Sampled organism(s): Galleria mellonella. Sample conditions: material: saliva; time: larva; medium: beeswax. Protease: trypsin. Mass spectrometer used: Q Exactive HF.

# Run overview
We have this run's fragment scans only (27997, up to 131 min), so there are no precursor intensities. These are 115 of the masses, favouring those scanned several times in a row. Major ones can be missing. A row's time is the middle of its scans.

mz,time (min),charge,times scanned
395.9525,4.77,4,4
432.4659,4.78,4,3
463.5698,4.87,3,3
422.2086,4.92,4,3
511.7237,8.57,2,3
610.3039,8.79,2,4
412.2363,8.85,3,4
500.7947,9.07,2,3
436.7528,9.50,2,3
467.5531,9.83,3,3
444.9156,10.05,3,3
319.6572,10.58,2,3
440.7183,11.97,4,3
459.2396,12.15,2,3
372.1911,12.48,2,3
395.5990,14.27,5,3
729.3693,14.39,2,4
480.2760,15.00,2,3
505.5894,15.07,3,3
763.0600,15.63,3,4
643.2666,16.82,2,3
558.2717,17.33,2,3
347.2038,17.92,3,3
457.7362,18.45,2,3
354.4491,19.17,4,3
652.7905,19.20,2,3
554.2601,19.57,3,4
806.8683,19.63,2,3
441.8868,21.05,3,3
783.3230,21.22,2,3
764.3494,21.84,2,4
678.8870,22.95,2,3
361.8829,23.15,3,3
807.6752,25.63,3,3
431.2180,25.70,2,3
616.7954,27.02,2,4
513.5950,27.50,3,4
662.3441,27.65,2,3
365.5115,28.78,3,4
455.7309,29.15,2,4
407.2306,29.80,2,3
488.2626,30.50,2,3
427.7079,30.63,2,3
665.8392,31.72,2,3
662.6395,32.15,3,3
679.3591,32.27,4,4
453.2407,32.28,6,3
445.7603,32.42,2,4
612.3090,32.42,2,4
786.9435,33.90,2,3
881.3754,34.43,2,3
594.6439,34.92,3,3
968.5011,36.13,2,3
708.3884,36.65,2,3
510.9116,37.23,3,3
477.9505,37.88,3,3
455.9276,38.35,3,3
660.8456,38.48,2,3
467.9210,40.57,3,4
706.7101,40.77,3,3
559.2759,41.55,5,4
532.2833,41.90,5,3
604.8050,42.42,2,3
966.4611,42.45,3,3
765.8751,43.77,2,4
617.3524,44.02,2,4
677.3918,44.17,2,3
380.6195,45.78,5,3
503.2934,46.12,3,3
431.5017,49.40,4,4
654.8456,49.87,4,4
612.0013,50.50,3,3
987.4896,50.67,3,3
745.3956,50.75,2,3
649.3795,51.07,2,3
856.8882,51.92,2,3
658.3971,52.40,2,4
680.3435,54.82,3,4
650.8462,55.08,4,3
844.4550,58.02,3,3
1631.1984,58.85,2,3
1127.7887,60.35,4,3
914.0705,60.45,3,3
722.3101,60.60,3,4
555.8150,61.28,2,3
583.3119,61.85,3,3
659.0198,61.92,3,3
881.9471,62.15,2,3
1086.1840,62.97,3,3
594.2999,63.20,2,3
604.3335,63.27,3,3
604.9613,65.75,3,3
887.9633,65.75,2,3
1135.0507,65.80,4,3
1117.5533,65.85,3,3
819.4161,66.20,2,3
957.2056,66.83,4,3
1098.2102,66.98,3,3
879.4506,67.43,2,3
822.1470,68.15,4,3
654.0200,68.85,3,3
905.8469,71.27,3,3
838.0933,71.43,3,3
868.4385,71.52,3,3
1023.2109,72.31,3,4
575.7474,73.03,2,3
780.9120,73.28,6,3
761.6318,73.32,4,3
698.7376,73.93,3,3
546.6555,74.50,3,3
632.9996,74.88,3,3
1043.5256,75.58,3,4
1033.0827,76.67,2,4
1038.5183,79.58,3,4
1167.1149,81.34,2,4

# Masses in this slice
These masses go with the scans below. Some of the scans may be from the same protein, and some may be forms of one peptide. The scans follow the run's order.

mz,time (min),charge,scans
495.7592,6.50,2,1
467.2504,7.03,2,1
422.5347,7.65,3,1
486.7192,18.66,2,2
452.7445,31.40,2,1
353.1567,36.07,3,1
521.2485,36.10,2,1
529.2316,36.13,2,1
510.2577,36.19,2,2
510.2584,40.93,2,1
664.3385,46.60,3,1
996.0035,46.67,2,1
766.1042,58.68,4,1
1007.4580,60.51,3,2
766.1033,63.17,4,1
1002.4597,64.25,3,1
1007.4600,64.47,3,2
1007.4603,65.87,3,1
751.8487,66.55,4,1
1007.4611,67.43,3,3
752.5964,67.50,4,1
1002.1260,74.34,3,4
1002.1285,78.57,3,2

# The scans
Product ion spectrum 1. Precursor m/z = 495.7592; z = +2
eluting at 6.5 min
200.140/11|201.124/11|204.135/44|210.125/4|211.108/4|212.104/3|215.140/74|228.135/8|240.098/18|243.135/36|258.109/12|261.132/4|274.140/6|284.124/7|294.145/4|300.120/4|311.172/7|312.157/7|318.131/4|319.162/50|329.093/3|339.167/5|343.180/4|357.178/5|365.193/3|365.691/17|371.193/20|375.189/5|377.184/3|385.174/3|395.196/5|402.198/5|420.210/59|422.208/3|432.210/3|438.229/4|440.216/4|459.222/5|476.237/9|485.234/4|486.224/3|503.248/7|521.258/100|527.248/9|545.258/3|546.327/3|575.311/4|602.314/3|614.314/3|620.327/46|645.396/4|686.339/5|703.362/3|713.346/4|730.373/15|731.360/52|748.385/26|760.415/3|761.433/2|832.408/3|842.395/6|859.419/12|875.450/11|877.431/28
Putative peptide: IEQVTTDK(cam)
Est. probability: 55%
Other contenders: IEQVTTD(cam)K (confidence 20%)
Same sequence; the site is what is uncertain.
Annotation for the first candidate:
- QV-CO internal, 200.14
- VT internal, 201.12
- y1, 204.14
- a2, 215.14
- QV internal, 228.14
- EQ-H2O internal, 240.10
- b2, 243.14
- EQ internal, 258.11
- y4^2, 261.13
- TTD-H2O internal, 300.12
- TTD internal, 318.13
- y2, 319.16
- EQV-H2O internal, 339.17
- EQV internal, 357.18
- y6-H2O^2, 365.69
- b3, 371.19
- y3-H2O, 402.20
- y3, 420.21
- y4-H2O, 503.25
- y4, 521.26
- y5-H2O, 602.31
- y5, 620.33
- y6-H2O, 730.37
- y6-NH3, 731.36
- y6, 748.39
- y7-H2O, 859.42
- y7, 877.43

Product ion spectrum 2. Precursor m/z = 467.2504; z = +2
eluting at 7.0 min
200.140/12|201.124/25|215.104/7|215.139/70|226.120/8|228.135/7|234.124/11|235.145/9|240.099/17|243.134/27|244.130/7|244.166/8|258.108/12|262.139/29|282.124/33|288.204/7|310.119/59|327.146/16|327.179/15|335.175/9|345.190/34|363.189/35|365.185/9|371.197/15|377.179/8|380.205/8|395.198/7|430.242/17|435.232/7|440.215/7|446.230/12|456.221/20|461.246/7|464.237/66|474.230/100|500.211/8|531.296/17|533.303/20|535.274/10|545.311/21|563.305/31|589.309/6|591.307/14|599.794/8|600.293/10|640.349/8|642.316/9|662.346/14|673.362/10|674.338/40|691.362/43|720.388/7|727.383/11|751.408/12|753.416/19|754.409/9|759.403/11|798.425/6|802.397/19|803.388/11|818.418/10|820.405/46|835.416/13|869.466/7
Putative peptide: IEQVTTDK
Est. probability: 99%
Annotation:
- a2, 215.14
- b2, 243.13
- y2-H2O, 244.13
- y2, 262.14
- y3, 363.19
- b3, 371.20
- y4-H2O, 446.23
- y4, 464.24
- y5, 563.31
- y6-H2O, 673.36
- y6-NH3, 674.34
- y6, 691.36
- y7-H2O, 802.40
- y7-NH3, 803.39
- y7, 820.41

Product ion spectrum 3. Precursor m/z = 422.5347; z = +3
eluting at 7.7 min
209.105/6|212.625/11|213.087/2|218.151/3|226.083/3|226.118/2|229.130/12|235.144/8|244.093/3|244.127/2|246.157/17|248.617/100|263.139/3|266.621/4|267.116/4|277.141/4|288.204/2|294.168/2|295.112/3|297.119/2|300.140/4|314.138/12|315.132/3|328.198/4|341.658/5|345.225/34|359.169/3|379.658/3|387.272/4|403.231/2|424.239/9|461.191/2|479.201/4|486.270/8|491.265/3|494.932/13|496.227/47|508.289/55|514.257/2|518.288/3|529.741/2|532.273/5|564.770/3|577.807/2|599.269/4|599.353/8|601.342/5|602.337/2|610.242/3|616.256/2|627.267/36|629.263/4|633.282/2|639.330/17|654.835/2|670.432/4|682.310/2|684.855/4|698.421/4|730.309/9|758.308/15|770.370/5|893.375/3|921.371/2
Putative peptide: HRSDMMYVAR
Est. probability: 99%
Annotation:
- y2-NH3, 229.13
- YV-CO internal, 235.14
- y2, 246.16
- b4^2, 248.62
- YV internal, 263.14
- MY-CO internal, 267.12
- b2-NH3, 277.14
- b2, 294.17
- MY internal, 295.11
- b5^2, 314.14
- y3-NH3, 328.20
- y3, 345.23
- RSD internal, 359.17
- b6^2, 379.66
- b7^2, 461.19
- b4-NH3, 479.20
- y4-NH3, 491.27
- b4, 496.23
- y4, 508.29
- y9^2, 564.77
- a5, 599.27
- b5-NH3, 610.24
- b5, 627.27
- y5, 639.33
- a6, 730.31
- b6, 758.31
- y6, 770.37
- a7, 893.38
- b7, 921.37

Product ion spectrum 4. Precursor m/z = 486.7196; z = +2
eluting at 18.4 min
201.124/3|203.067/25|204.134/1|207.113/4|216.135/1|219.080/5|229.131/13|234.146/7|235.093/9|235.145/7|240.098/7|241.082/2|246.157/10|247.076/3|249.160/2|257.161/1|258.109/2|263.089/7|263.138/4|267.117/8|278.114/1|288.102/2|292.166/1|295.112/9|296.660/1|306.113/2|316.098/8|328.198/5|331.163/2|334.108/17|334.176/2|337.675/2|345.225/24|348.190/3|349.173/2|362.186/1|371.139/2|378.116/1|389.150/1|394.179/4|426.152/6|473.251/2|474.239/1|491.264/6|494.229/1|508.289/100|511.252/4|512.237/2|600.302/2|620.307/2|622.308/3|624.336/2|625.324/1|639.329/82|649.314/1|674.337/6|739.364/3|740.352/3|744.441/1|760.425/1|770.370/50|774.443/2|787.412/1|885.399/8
Relative to scan 3, the neutral mass is about 293.16 Da lighter. Shared peaks include scan 3's y2, y3, y4, y5 and y6. Shifted by that mass: that scan's b4 to 203.07 (b2 here), b5 to 334.11 (b3 here).
Putative peptide: SDMMYVAR
Est. probability: 99%
Annotation:
- b2, 203.07
- DM-CO internal, 219.08
- y2-NH3, 229.13
- MM-CO internal, 235.09
- YV-CO internal, 235.15
- y2, 246.16
- DM internal, 247.08
- MM internal, 263.09
- YV internal, 263.14
- MY-CO internal, 267.12
- MY internal, 295.11
- a3, 306.11
- b3-H2O, 316.10
- y3-NH3, 328.20
- b3, 334.11
- YVA internal, 334.18
- y3, 345.23
- DMM internal, 378.12
- MYV internal, 394.18
- MMY internal, 426.15
- y4-NH3, 491.26
- y4, 508.29
- y5-NH3, 622.31
- y5, 639.33
- y6, 770.37
- y7, 885.40

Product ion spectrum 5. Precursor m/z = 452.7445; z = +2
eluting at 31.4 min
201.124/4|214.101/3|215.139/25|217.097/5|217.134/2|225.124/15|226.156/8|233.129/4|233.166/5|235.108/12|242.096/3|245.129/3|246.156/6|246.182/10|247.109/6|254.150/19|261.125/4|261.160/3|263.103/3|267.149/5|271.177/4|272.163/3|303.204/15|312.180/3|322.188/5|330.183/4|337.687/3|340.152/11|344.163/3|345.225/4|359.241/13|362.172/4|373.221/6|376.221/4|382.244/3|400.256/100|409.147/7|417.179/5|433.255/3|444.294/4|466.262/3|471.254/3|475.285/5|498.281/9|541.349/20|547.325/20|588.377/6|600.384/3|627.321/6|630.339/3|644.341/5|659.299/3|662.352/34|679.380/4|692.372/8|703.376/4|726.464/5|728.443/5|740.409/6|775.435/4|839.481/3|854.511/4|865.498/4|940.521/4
Putative peptide: ELDFPGVK
Est. probability: 99%
Annotation:
- a2, 215.14
- FP-CO internal, 217.13
- b2-H2O, 225.12
- DF-CO internal, 235.11
- FP internal, 245.13
- y2, 246.18
- PGV internal, 254.15
- DF internal, 263.10
- y3, 303.20
- b3-H2O, 340.15
- y4-H2O, 382.24
- y4, 400.26
- DFPG internal, 417.18
- y5, 547.33
- y6-H2O, 644.34
- b6, 659.30
- y6, 662.35
- y7, 775.44

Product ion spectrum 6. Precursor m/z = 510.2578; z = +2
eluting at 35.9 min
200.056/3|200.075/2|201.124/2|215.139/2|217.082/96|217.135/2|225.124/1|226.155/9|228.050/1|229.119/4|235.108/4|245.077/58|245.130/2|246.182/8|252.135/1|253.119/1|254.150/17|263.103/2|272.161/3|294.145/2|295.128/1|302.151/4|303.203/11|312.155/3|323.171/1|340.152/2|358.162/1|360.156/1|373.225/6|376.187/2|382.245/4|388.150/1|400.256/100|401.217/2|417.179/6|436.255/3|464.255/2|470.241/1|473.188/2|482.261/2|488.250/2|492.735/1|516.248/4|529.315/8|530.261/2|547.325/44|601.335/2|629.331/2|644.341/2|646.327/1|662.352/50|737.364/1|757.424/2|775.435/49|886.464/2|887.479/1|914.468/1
Compared with scan 5, the neutral mass is about 115.03 Da heavier. Recurring here: that scan's y2, y3, y4, y5, y6 and y7.
Putative peptide: DELDFPGVK
Est. probability: 99%
Annotation:
- LD-CO internal, 201.12
- a2, 217.08
- FP-CO internal, 217.14
- LD internal, 229.12
- DF-CO internal, 235.11
- b2, 245.08
- FP internal, 245.13
- y2, 246.18
- PGV internal, 254.15
- DF internal, 263.10
- FPG internal, 302.15
- y3, 303.20
- b3-H2O, 340.15
- b3, 358.16
- DFP internal, 360.16
- LDF internal, 376.19
- y4-H2O, 382.25
- y4, 400.26
- FPGV internal, 401.22
- DFPG internal, 417.18
- b4, 473.19
- y5, 547.33
- y6-H2O, 644.34
- y6, 662.35
- y7-H2O, 757.42
- y7, 775.44
- y8-H2O, 886.46

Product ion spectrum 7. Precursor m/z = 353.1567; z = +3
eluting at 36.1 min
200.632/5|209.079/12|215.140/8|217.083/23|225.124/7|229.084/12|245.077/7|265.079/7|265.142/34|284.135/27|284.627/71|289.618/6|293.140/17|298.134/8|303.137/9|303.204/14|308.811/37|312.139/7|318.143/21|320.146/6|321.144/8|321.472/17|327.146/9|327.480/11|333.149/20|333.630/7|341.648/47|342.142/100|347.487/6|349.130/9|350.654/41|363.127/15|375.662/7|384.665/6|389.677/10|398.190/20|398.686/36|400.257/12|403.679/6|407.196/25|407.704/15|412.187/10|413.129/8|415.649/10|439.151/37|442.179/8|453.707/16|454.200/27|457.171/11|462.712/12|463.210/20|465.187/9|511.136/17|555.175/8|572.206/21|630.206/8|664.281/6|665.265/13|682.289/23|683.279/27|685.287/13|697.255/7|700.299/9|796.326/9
Against scan 6, the neutral mass is about 37.95 Da heavier. Shared peaks include scan 6's b2, y3 and y4. Moved by the same mass: scan 6's b4 to 511.14, y6 to 700.30.
Putative peptide: DELDFPGVK with a calcium ion in place of two protons (+37.947 Da); the site is not settled
Est. probability: 90%
Annotation:
- y4^2, 200.63
- a2, 217.08
- b2, 245.08
- y3, 303.20
- y6-H2O^2, 341.65
- y6-NH3^2, 342.14
- y6^2, 350.65
- y7-H2O^2, 398.19
- y7-NH3^2, 398.69
- y4, 400.26
- y7^2, 407.20
- y8-H2O^2, 462.71
- b4, 511.14
- y6-H2O, 682.29
- y6-NH3, 683.28
- y6, 700.30

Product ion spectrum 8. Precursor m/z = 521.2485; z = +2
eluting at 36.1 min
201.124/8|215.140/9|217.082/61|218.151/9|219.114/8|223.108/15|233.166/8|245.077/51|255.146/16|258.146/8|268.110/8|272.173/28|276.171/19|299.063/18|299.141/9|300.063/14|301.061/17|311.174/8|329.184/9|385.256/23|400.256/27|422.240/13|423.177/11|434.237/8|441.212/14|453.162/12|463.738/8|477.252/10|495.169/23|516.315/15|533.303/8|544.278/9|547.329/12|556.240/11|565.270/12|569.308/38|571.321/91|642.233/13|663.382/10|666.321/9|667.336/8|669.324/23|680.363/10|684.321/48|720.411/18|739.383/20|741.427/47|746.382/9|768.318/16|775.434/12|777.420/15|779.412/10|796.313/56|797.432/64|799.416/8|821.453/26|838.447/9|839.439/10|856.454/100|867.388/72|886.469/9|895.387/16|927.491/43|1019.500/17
Against scan 6, this peptide measures about 21.98 Da heavier. Shared peaks include scan 6's b2, y4 and y5. Moved by the same mass: that scan's b4 to 495.17, y6 to 684.32, y7 to 797.43.
Putative peptide: DELDFPGVK + a sodium ion in place of a proton (+21.982 Da) (site open)
Est. probability: 90%
Annotation:
- a2, 217.08
- b2, 245.08
- y4, 400.26
- y8^2, 463.74
- b4, 495.17
- y5, 547.33
- b5, 642.23
- y6-H2O, 666.32
- y6, 684.32
- a7, 768.32
- y7-H2O, 779.41
- b7, 796.31
- y7, 797.43
- a8, 867.39
- b8, 895.39

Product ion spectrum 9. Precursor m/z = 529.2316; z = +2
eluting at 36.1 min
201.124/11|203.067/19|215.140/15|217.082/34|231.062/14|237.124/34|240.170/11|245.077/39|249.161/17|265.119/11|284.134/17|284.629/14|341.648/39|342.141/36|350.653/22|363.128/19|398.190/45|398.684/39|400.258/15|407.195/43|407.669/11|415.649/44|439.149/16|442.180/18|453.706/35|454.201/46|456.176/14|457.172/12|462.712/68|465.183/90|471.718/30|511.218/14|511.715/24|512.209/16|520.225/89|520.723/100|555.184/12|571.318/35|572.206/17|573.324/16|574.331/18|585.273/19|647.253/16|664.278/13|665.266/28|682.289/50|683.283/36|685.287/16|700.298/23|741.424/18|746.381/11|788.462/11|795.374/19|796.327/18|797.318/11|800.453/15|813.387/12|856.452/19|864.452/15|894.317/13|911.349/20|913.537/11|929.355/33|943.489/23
Same neutral mass as scan 7, at another charge and at about the same time. Recurring here: that scan's b2, y4, y6, y6^2 and y7^2.
Putative peptide: DELDFPGVK with a calcium ion in place of two protons (+37.947 Da); the site is not settled
Est. probability: 90%
Annotation:
- a2, 217.08
- b2, 245.08
- y6-H2O^2, 341.65
- y6-NH3^2, 342.14
- y6^2, 350.65
- y7-H2O^2, 398.19
- y7-NH3^2, 398.68
- y4, 400.26
- y7^2, 407.20
- y8-H2O^2, 462.71
- y8^2, 471.72
- p-H2O^2, 520.23
- p-NH3^2, 520.72
- y6-H2O, 682.29
- y6, 700.30
- y7-H2O, 795.37
- y7, 813.39
- b8, 911.35

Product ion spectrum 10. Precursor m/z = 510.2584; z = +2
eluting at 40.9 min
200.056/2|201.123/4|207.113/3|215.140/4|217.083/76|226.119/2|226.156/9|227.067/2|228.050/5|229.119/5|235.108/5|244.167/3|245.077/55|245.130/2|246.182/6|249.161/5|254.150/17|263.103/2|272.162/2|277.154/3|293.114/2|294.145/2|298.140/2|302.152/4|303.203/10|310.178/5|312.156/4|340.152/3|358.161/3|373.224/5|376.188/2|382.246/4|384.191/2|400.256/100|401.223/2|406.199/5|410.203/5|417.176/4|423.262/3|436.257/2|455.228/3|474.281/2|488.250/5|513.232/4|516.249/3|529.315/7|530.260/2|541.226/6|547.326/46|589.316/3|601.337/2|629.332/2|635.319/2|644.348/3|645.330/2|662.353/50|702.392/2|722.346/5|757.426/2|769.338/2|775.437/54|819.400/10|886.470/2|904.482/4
Same precursor as scan 6, but 5 min later. The peaks in common include scan 6's b2, b3, y2, y3, y4, y5, y6 and y7.
Putative peptide: DELDFPGVK
Est. probability: 99%
Annotation:
- LD-CO internal, 201.12
- a2, 217.08
- b2-H2O, 227.07
- LD internal, 229.12
- DF-CO internal, 235.11
- b2, 245.08
- FP internal, 245.13
- y2, 246.18
- PGV internal, 254.15
- DF internal, 263.10
- FPG internal, 302.15
- y3, 303.20
- b3-H2O, 340.15
- b3, 358.16
- LDF internal, 376.19
- y4-H2O, 382.25
- y4, 400.26
- DFPG internal, 417.18
- y5, 547.33
- y6-H2O, 644.35
- y6-NH3, 645.33
- y6, 662.35
- y7-H2O, 757.43
- y7, 775.44
- y8-H2O, 886.47
- y8, 904.48

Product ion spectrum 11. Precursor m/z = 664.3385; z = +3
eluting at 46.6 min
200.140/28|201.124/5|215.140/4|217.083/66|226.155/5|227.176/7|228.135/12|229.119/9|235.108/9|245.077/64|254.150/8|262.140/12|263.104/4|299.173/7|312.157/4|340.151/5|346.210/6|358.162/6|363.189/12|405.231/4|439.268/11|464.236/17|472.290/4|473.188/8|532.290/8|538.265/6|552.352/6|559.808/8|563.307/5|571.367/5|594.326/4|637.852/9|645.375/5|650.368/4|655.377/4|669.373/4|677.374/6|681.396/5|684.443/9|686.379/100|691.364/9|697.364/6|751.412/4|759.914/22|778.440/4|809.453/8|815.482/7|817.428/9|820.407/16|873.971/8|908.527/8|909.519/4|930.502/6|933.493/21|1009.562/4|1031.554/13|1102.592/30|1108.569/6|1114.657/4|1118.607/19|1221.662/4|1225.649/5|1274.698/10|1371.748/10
Against scan 10, this peptide measures about 971.49 Da heavier. Shared peaks include that scan's b2 and b3. Moved by the same mass: that scan's y3 to 1274.70 (y11 here), y4 to 1371.75 (y12 here).
Putative peptide: DELDFPGVK(cam)IEQVTTDK
Est. probability: 90%
Annotation:
- QV-CO internal, 200.14
- VT internal, 201.12
- a2, 217.08
- QV internal, 228.14
- LD internal, 229.12
- DF-CO internal, 235.11
- b2, 245.08
- PGV internal, 254.15
- y2, 262.14
- DF internal, 263.10
- b3-H2O, 340.15
- b3, 358.16
- y3, 363.19
- PGVK(cam) internal, 439.27
- y4, 464.24
- b4, 473.19
- PGVK(cam)I internal, 552.35
- y9^2, 559.81
- y5, 563.31
- y11^2, 637.85
- y12-H2O^2, 677.37
- PGVK(cam)IE internal, 681.40
- y12^2, 686.38
- y6, 691.36
- y13^2, 759.91
- y14^2, 817.43
- y7, 820.41
- y15^2, 873.97
- y8, 933.49
- y9, 1118.61
- y11, 1274.70
- y12, 1371.75

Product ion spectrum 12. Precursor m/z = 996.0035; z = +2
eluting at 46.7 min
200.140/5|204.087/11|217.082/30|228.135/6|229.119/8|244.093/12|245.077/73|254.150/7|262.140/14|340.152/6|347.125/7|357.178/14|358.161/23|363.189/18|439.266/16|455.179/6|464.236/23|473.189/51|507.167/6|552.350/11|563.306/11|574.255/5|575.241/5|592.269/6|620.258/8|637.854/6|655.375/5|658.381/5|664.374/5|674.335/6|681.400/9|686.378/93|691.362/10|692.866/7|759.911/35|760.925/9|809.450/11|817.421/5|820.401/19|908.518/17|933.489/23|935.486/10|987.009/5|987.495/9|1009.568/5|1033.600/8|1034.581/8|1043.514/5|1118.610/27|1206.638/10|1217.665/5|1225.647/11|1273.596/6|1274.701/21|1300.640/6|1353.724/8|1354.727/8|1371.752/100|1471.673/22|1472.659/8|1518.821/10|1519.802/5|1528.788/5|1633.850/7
Same neutral mass as scan 11, in a different charge state and at about the same time. Shared peaks include scan 11's y8, y9, y11, y11^2, y12, y12^2, y13^2 and y14^2.
Putative peptide: DELDFPGVK(cam)IEQVTTDK
Est. probability: 90%
Annotation:
- QV-CO internal, 200.14
- a2, 217.08
- QV internal, 228.14
- LD internal, 229.12
- b2, 245.08
- PGV internal, 254.15
- y2, 262.14
- b3-H2O, 340.15
- EQV internal, 357.18
- b3, 358.16
- y3, 363.19
- PGVK(cam) internal, 439.27
- b4-H2O, 455.18
- y4, 464.24
- b4, 473.19
- PGVK(cam)I internal, 552.35
- y5, 563.31
- b5, 620.26
- y11^2, 637.85
- y6-NH3, 674.34
- y12^2, 686.38
- y6, 691.36
- y13^2, 759.91
- y14^2, 817.42
- y7, 820.40
- y8, 933.49
- p-H2O^2, 987.01
- p-NH3^2, 987.50
- y9, 1118.61
- y10, 1217.67
- y11, 1274.70
- b11, 1300.64
- y12-H2O, 1353.72
- y12-NH3, 1354.73
- y12, 1371.75
- y13, 1518.82
- y14, 1633.85

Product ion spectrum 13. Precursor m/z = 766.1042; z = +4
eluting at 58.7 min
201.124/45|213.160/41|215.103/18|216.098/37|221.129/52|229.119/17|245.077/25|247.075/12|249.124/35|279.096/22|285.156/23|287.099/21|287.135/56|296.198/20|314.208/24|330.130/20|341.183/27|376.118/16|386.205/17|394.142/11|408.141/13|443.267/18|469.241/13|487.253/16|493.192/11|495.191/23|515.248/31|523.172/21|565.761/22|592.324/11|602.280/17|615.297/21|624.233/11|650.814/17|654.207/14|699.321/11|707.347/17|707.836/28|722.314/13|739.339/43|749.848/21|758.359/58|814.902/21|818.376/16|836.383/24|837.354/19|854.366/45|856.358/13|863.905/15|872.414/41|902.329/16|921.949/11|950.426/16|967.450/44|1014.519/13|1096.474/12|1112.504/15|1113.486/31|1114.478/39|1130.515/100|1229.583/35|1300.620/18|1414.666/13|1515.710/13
Putative peptide: not identified

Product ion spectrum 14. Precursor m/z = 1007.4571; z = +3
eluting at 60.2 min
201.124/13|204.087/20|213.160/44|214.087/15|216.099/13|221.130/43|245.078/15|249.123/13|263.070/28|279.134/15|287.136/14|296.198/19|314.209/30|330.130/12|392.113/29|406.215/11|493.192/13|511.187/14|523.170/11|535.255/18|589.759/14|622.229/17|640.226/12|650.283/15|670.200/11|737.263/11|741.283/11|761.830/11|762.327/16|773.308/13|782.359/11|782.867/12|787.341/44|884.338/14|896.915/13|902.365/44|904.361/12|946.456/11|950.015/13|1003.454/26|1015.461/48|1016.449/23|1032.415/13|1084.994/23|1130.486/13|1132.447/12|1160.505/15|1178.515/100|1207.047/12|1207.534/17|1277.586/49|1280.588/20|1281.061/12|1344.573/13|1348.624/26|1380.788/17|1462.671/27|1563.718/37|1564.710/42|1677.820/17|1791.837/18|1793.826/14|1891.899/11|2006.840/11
Putative peptide: LVTFM(ox)DEYDVDITNAVYLDHDEMQK
Est. probability: 99%
Annotation:
- VT internal, 201.12
- b2, 213.16
- TN internal, 216.10
- TF-CO internal, 221.13
- DE internal, 245.08
- TF internal, 249.12
- M(ox)D internal, 263.07
- TNA internal, 287.14
- b3-H2O, 296.20
- b3, 314.21
- DVD internal, 330.13
- M(ox)DE internal, 392.11
- y3, 406.22
- YDVD internal, 493.19
- TFM(ox)D internal, 511.19
- DEYD internal, 523.17
- y4, 535.26
- y9^2, 589.76
- y5, 650.28
- y13^2, 782.36
- y13^2 13C, 782.87
- y6, 787.34
- y7, 902.37
- y17^2, 1003.45
- b8, 1015.46
- y18^2, 1084.99
- b9, 1130.49
- y9-H2O, 1160.51
- y9, 1178.52
- y20^2, 1207.05
- y10, 1277.59
- b11, 1344.57
- y11, 1348.62
- y12, 1462.67
- y13, 1563.72
- y13 13C, 1564.71
- y15, 1791.84

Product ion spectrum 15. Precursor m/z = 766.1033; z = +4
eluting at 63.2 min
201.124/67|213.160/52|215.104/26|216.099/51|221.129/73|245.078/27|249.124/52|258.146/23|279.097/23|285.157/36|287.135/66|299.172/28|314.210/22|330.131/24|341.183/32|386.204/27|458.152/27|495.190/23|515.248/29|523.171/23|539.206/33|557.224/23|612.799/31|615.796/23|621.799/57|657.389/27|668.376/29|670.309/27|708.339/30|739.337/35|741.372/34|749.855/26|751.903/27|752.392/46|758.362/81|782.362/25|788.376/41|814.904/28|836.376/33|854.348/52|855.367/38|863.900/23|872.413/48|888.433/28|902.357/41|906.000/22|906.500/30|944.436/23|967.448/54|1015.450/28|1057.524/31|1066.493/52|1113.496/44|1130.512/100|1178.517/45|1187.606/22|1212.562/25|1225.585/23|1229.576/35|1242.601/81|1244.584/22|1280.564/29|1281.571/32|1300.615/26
Putative peptide: LVTFMDEYD(cam)VDITNAVYLDHDEMQK
Est. probability: 15%
Other contenders: LVTFMDEYDVD(cam)ITNAVYLDHDEMQK (confidence 15%)
Same sequence; the site is what is uncertain.
Annotation for the first candidate:
- b2, 213.16
- y2-NH3, 258.15
- b3, 314.21
- y13^2, 782.36
- b7, 836.38
- y7, 902.36
- y8, 1015.45
- y18^2, 1113.50
- y9, 1178.52

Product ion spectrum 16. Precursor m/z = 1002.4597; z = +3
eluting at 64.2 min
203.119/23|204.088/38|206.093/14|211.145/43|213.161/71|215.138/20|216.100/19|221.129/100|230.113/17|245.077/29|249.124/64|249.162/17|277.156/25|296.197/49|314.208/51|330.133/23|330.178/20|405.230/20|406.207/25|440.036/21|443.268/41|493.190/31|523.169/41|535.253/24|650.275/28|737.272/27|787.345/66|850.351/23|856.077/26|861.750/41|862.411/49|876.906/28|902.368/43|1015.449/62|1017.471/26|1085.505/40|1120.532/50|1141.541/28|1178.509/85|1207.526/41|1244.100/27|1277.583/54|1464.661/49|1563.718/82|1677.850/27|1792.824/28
Putative peptide: LVTFMDEYDVDITN(deam)AVYLDHDEMQK
Est. probability: 35%
Other contenders: LVTFMDEYDVDITNAVYLDHDEMQK as its M+1 isotope (confidence 15%)
The 1 Da shift has two readings: isotope or deamidation.
Annotation for the first candidate:
- b2, 213.16
- IT internal, 215.14
- TF-CO internal, 221.13
- DE internal, 245.08
- TF internal, 249.12
- YL-CO internal, 249.16
- YL internal, 277.16
- b3-H2O, 296.20
- b3, 314.21
- y3, 406.21
- b4-H2O, 443.27
- YDVD internal, 493.19
- DEYD internal, 523.17
- y4, 535.25
- y5, 650.28
- y6, 787.35
- y7, 902.37
- y8, 1015.45
- y18^2, 1085.51
- y9, 1178.51
- y20^2, 1207.53
- y10, 1277.58
- y15, 1792.82

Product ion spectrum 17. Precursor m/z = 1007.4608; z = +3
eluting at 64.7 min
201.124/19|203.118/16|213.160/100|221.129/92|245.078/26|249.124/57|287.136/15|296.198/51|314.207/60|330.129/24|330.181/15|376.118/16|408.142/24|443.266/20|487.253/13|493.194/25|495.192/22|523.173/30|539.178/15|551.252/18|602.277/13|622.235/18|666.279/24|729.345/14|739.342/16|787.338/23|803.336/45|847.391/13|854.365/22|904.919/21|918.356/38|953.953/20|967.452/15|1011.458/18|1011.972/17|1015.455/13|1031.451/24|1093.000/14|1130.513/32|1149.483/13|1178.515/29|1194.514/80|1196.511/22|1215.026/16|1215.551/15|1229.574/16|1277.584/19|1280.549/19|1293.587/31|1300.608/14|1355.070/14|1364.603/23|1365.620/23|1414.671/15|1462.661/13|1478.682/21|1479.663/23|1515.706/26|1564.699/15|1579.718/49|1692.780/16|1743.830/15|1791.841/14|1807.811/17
Putative peptide: LVTFMDEYDVDITNAVYLDHDEM(ox)QK
Est. probability: 99%
Annotation:
- VT internal, 201.12
- b2, 213.16
- TF-CO internal, 221.13
- DE internal, 245.08
- TF internal, 249.12
- TNA internal, 287.14
- b3-H2O, 296.20
- b3, 314.21
- DVD internal, 330.13
- MDE internal, 376.12
- DEY internal, 408.14
- b4-H2O, 443.27
- y4-CH4SO, 487.25
- YDVD internal, 493.19
- TFMD internal, 495.19
- MDEY internal, 539.18
- y4, 551.25
- y5-CH4SO, 602.28
- y5, 666.28
- y6-CH4SO, 739.34
- y6, 803.34
- y7-CH4SO, 854.37
- y7, 918.36
- y16^2, 953.95
- y8-CH4SO, 967.45
- y17^2, 1011.46
- y8, 1031.45
- y18^2, 1093.00
- y9-CH4SO, 1130.51
- y9, 1194.51
- y20^2, 1215.03
- y21^2, 1280.55
- y10, 1293.59
- y11, 1364.60
- y12-CH4SO, 1414.67
- y12, 1478.68
- y13-CH4SO, 1515.71
- y13, 1579.72
- y14, 1692.78
- y15-CH4SO, 1743.83
- y15, 1807.81

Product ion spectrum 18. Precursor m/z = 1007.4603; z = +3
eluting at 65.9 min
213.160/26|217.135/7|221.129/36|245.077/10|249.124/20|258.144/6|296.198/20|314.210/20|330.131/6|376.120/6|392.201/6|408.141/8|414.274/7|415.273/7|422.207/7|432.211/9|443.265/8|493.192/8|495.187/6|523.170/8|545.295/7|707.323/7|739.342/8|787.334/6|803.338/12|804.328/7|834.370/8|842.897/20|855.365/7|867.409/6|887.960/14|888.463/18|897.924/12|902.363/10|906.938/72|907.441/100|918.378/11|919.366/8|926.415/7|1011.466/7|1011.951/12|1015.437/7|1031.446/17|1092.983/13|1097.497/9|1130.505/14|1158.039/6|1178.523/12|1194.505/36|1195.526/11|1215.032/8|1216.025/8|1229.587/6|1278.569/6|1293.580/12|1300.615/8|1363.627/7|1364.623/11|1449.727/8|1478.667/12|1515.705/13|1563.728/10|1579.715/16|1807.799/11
The same precursor as scan 17. Recurring here: scan 17's y10, y11, y12, y13, y15, y17^2, y18^2 and y20^2.
Putative peptide: LVTFMDEYDVDITNAVYLDHDEM(ox)QK
Est. probability: 99%
Annotation:
- b2, 213.16
- y2-NH3, 258.14
- b3-H2O, 296.20
- b3, 314.21
- DVD internal, 330.13
- MDE internal, 376.12
- DEY internal, 408.14
- y3, 422.21
- b4-H2O, 443.27
- YDVD internal, 493.19
- DEYD internal, 523.17
- y6-CH4SO, 739.34
- y6, 803.34
- y7, 918.38
- y17^2, 1011.47
- y8, 1031.45
- y18^2, 1092.98
- y9, 1194.51
- b10-H2O, 1195.53
- y20^2, 1215.03
- y10-CH4SO, 1229.59
- y10, 1293.58
- y11-CH4SO, 1300.62
- y11, 1364.62
- y12, 1478.67
- y13-CH4SO, 1515.71
- y13, 1579.72
- y15, 1807.80

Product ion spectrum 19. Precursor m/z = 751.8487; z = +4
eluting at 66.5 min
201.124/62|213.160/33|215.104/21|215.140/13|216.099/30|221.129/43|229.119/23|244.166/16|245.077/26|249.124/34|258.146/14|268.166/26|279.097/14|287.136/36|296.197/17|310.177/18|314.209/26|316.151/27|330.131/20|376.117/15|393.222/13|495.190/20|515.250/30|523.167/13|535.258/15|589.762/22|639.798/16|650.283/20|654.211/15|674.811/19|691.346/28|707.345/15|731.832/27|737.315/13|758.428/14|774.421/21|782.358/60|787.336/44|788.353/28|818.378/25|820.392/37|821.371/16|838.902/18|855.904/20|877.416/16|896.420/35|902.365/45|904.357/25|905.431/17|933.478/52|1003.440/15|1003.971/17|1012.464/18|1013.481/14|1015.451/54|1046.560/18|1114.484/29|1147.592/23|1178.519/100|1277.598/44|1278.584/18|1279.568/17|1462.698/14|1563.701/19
Relative to scan 14, the neutral mass is about 15.98 Da lighter. Shared peaks include scan 14's y5, y6, y7, y9, y9^2, y10, y13 and y13^2. Shifted by that mass: that scan's b9 to 1114.48.
Putative peptide: LVTFMDEYDVDITNAVYLDHDEMQK
Est. probability: 99%
Annotation:
- VT internal, 201.12
- b2, 213.16
- DV internal, 215.10
- IT internal, 215.14
- TN internal, 216.10
- TF-CO internal, 221.13
- DI internal, 229.12
- DE internal, 245.08
- TF internal, 249.12
- y2-NH3, 258.15
- YD internal, 279.10
- TNA internal, 287.14
- b3-H2O, 296.20
- b3, 314.21
- DVD internal, 330.13
- MDE internal, 376.12
- TFMD internal, 495.19
- DEYD internal, 523.17
- y4, 535.26
- y9^2, 589.76
- y5, 650.28
- y11^2, 674.81
- b6, 707.35
- y12^2, 731.83
- y13^2, 782.36
- y6, 787.34
- b7-H2O, 818.38
- y14^2, 838.90
- y15^2, 896.42
- y7, 902.37
- y8, 1015.45
- b9, 1114.48
- y9, 1178.52
- y10, 1277.60
- y13, 1563.70

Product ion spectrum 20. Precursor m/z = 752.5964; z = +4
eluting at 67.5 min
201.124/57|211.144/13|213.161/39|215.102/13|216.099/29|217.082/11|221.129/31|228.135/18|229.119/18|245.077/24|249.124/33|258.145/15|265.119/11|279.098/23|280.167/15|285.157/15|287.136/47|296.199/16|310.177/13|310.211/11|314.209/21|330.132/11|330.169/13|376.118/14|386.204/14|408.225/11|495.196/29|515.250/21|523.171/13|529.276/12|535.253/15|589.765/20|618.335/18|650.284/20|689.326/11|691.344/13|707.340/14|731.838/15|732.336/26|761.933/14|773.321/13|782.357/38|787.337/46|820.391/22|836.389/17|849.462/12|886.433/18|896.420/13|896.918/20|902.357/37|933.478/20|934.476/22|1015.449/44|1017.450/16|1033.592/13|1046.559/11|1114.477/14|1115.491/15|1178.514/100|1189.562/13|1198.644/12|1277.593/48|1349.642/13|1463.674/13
Putative peptide: LVTFMDEYDVDITNAVYLDHDEMQK as its M+3 isotope
Est. probability: 95%
Annotation:
- b2, 213.16
- y2-NH3, 258.15
- NAV internal, 285.16
- TNA internal, 287.14
- b3-H2O, 296.20
- b3, 314.21
- DVD internal, 330.13
- DIT internal, 330.17
- MDE internal, 376.12
- TNAV internal, 386.20
- DEYD internal, 523.17
- y4, 535.25
- y9^2, 589.77
- y5, 650.28
- b6-H2O, 689.33
- b6, 707.34
- y12^2, 731.84
- y12^2 13C, 732.34
- y13^2, 782.36
- y6, 787.34
- b7, 836.39
- y15^2, 896.42
- y15^2 13C, 896.92
- y7, 902.36
- y8, 1015.45
- b9, 1114.48
- y9, 1178.51
- y10, 1277.59

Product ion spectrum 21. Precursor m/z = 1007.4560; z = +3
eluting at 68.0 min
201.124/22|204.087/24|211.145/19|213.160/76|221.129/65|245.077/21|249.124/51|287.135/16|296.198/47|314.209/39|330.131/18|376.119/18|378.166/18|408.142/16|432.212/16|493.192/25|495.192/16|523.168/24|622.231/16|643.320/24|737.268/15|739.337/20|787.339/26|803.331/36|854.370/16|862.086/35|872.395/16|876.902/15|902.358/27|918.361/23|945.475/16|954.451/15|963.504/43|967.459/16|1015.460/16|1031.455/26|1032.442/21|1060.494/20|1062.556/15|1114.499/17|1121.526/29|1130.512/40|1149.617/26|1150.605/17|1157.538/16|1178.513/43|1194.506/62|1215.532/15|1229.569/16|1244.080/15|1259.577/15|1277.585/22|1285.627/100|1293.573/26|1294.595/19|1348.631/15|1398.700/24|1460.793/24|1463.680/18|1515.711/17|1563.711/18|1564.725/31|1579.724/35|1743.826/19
Same precursor as scan 14, but 8 min later. Shared peaks include scan 14's b3, b8, y6, y7, y9, y10, y11 and y13.
Putative peptide: LVTFM(ox)DEYDVDITNAVYLDHDEMQK
Est. probability: 85%
Annotation:
- b2, 213.16
- TNA internal, 287.14
- b3-H2O, 296.20
- b3, 314.21
- DVD internal, 330.13
- DEM internal, 376.12
- YDV internal, 378.17
- DEY internal, 408.14
- YDVD internal, 493.19
- DEYD internal, 523.17
- y6, 787.34
- y7, 902.36
- b8, 1015.46
- y9, 1178.51
- y10-H2O, 1259.58
- y10, 1277.59
- y11, 1348.63
- y13, 1563.71
- y13 13C, 1564.73

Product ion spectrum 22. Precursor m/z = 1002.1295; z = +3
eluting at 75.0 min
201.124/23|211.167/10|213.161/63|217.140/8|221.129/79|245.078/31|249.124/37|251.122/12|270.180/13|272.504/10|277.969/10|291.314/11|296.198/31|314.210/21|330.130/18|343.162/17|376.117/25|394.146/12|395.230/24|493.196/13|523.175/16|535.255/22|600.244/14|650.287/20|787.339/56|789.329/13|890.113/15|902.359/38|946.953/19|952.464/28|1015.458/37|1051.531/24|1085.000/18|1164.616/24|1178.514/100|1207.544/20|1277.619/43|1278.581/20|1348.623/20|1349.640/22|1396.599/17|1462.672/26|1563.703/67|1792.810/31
The same neutral mass as scan 19, in a different charge state, but 8 min later. Recurring here: that scan's b3, y4, y5, y6, y7, y8, y9 and y13.
Putative peptide: LVTFMDEYDVDITNAVYLDHDEMQK
Est. probability: 99%
Annotation:
- VT internal, 201.12
- b2, 213.16
- TF-CO internal, 221.13
- DE internal, 245.08
- TF internal, 249.12
- b3-H2O, 296.20
- b3, 314.21
- DVD internal, 330.13
- MDE internal, 376.12
- FMD internal, 394.15
- YDVD internal, 493.20
- y4, 535.26
- y5, 650.29
- y6, 787.34
- y7, 902.36
- y8, 1015.46
- y18^2, 1085.00
- y9, 1178.51
- y11, 1348.62
- y23^2, 1396.60
- y12, 1462.67
- y13, 1563.70

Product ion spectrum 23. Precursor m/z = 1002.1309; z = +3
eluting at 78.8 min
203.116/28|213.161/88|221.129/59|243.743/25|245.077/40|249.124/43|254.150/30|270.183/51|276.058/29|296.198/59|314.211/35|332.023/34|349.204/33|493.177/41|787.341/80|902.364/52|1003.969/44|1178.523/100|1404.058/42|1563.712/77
The same precursor as scan 22, but 4 min later. Recurring here: that scan's b2, b3, y6, y7, y9 and y13.
Putative peptide: LVTFMDEYDVDITNAVYLDHDEMQK
Est. probability: 90%
Annotation:
- b2, 213.16
- TF-CO internal, 221.13
- DE internal, 245.08
- TF internal, 249.12
- b3-H2O, 296.20
- b3, 314.21
- y6, 787.34
- y7, 902.36
- y9, 1178.52
- y13, 1563.71

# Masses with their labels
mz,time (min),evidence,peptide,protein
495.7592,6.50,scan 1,IEQVTTDK(cam) (uncertain),"Basic juvenile hormone-suppressible protein 1 (A0A6J1WF64), if the peptide is right"
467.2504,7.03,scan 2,IEQVTTDK,Basic juvenile hormone-suppressible protein 1 (A0A6J1WF64)
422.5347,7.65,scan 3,HRSDMMYVAR,Basic juvenile hormone-suppressible protein 1 (A0A6J1WF64)
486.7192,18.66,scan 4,SDMMYVAR,Basic juvenile hormone-suppressible protein 1 (A0A6J1WF64)
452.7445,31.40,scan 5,ELDFPGVK,Basic juvenile hormone-suppressible protein 1 (A0A6J1WF64)
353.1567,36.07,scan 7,DELDFPGVK with a calcium ion in place of two protons (+37.947 Da); the site is not settled,Basic juvenile hormone-suppressible protein 1 (A0A6J1WF64)
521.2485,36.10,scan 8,DELDFPGVK + a sodium ion in place of a proton (+21.982 Da) (site open),Basic juvenile hormone-suppressible protein 1 (A0A6J1WF64)
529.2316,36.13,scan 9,"DELDFPGVK plus a calcium ion in place of two protons (+37.947 Da), site not determined",Basic juvenile hormone-suppressible protein 1 (A0A6J1WF64)
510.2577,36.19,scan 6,DELDFPGVK,Basic juvenile hormone-suppressible protein 1 (A0A6J1WF64)
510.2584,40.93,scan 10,DELDFPGVK,Basic juvenile hormone-suppressible protein 1 (A0A6J1WF64)
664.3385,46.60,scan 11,DELDFPGVK(cam)IEQVTTDK,Basic juvenile hormone-suppressible protein 1 (A0A6J1WF64)
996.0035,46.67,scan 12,DELDFPGVK(cam)IEQVTTDK,Basic juvenile hormone-suppressible protein 1 (A0A6J1WF64)
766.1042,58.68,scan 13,not assigned,-
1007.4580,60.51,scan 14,LVTFM(ox)DEYDVDITNAVYLDHDEMQK,Basic juvenile hormone-suppressible protein 1 (A0A6J1WF64)
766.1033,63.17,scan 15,LVTFMDEYD(cam)VDITNAVYLDHDEMQK (only a guess),"Basic juvenile hormone-suppressible protein 1 (A0A6J1WF64), if the peptide is right"
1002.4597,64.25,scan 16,LVTFMDEYDVDITN(deam)AVYLDHDEMQK (only a guess),"Basic juvenile hormone-suppressible protein 1 (A0A6J1WF64), if the peptide is right"
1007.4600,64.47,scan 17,LVTFMDEYDVDITNAVYLDHDEM(ox)QK,Basic juvenile hormone-suppressible protein 1 (A0A6J1WF64)
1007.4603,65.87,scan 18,LVTFMDEYDVDITNAVYLDHDEM(ox)QK,Basic juvenile hormone-suppressible protein 1 (A0A6J1WF64)
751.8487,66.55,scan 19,LVTFMDEYDVDITNAVYLDHDEMQK,Basic juvenile hormone-suppressible protein 1 (A0A6J1WF64)
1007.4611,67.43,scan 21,LVTFM(ox)DEYDVDITNAVYLDHDEMQK,Basic juvenile hormone-suppressible protein 1 (A0A6J1WF64)
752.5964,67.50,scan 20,LVTFMDEYDVDITNAVYLDHDEMQK as its M+3 isotope,Basic juvenile hormone-suppressible protein 1 (A0A6J1WF64)
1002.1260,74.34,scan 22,LVTFMDEYDVDITNAVYLDHDEMQK,Basic juvenile hormone-suppressible protein 1 (A0A6J1WF64)
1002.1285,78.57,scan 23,LVTFMDEYDVDITNAVYLDHDEMQK,Basic juvenile hormone-suppressible protein 1 (A0A6J1WF64)

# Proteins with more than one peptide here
- Scans 2, 3, 4, 5, 6, 7, 8, 9, 10, 11, 12, 14, 17, 18, 19, 20, 21, 22 and 23: 7 peptides of Basic juvenile hormone-suppressible protein 1 (LOC113509921, A0A6J1WF64). These scans cover residues 458-509 of its 752 residues. Scans 1, 15 and 16 may belong here too.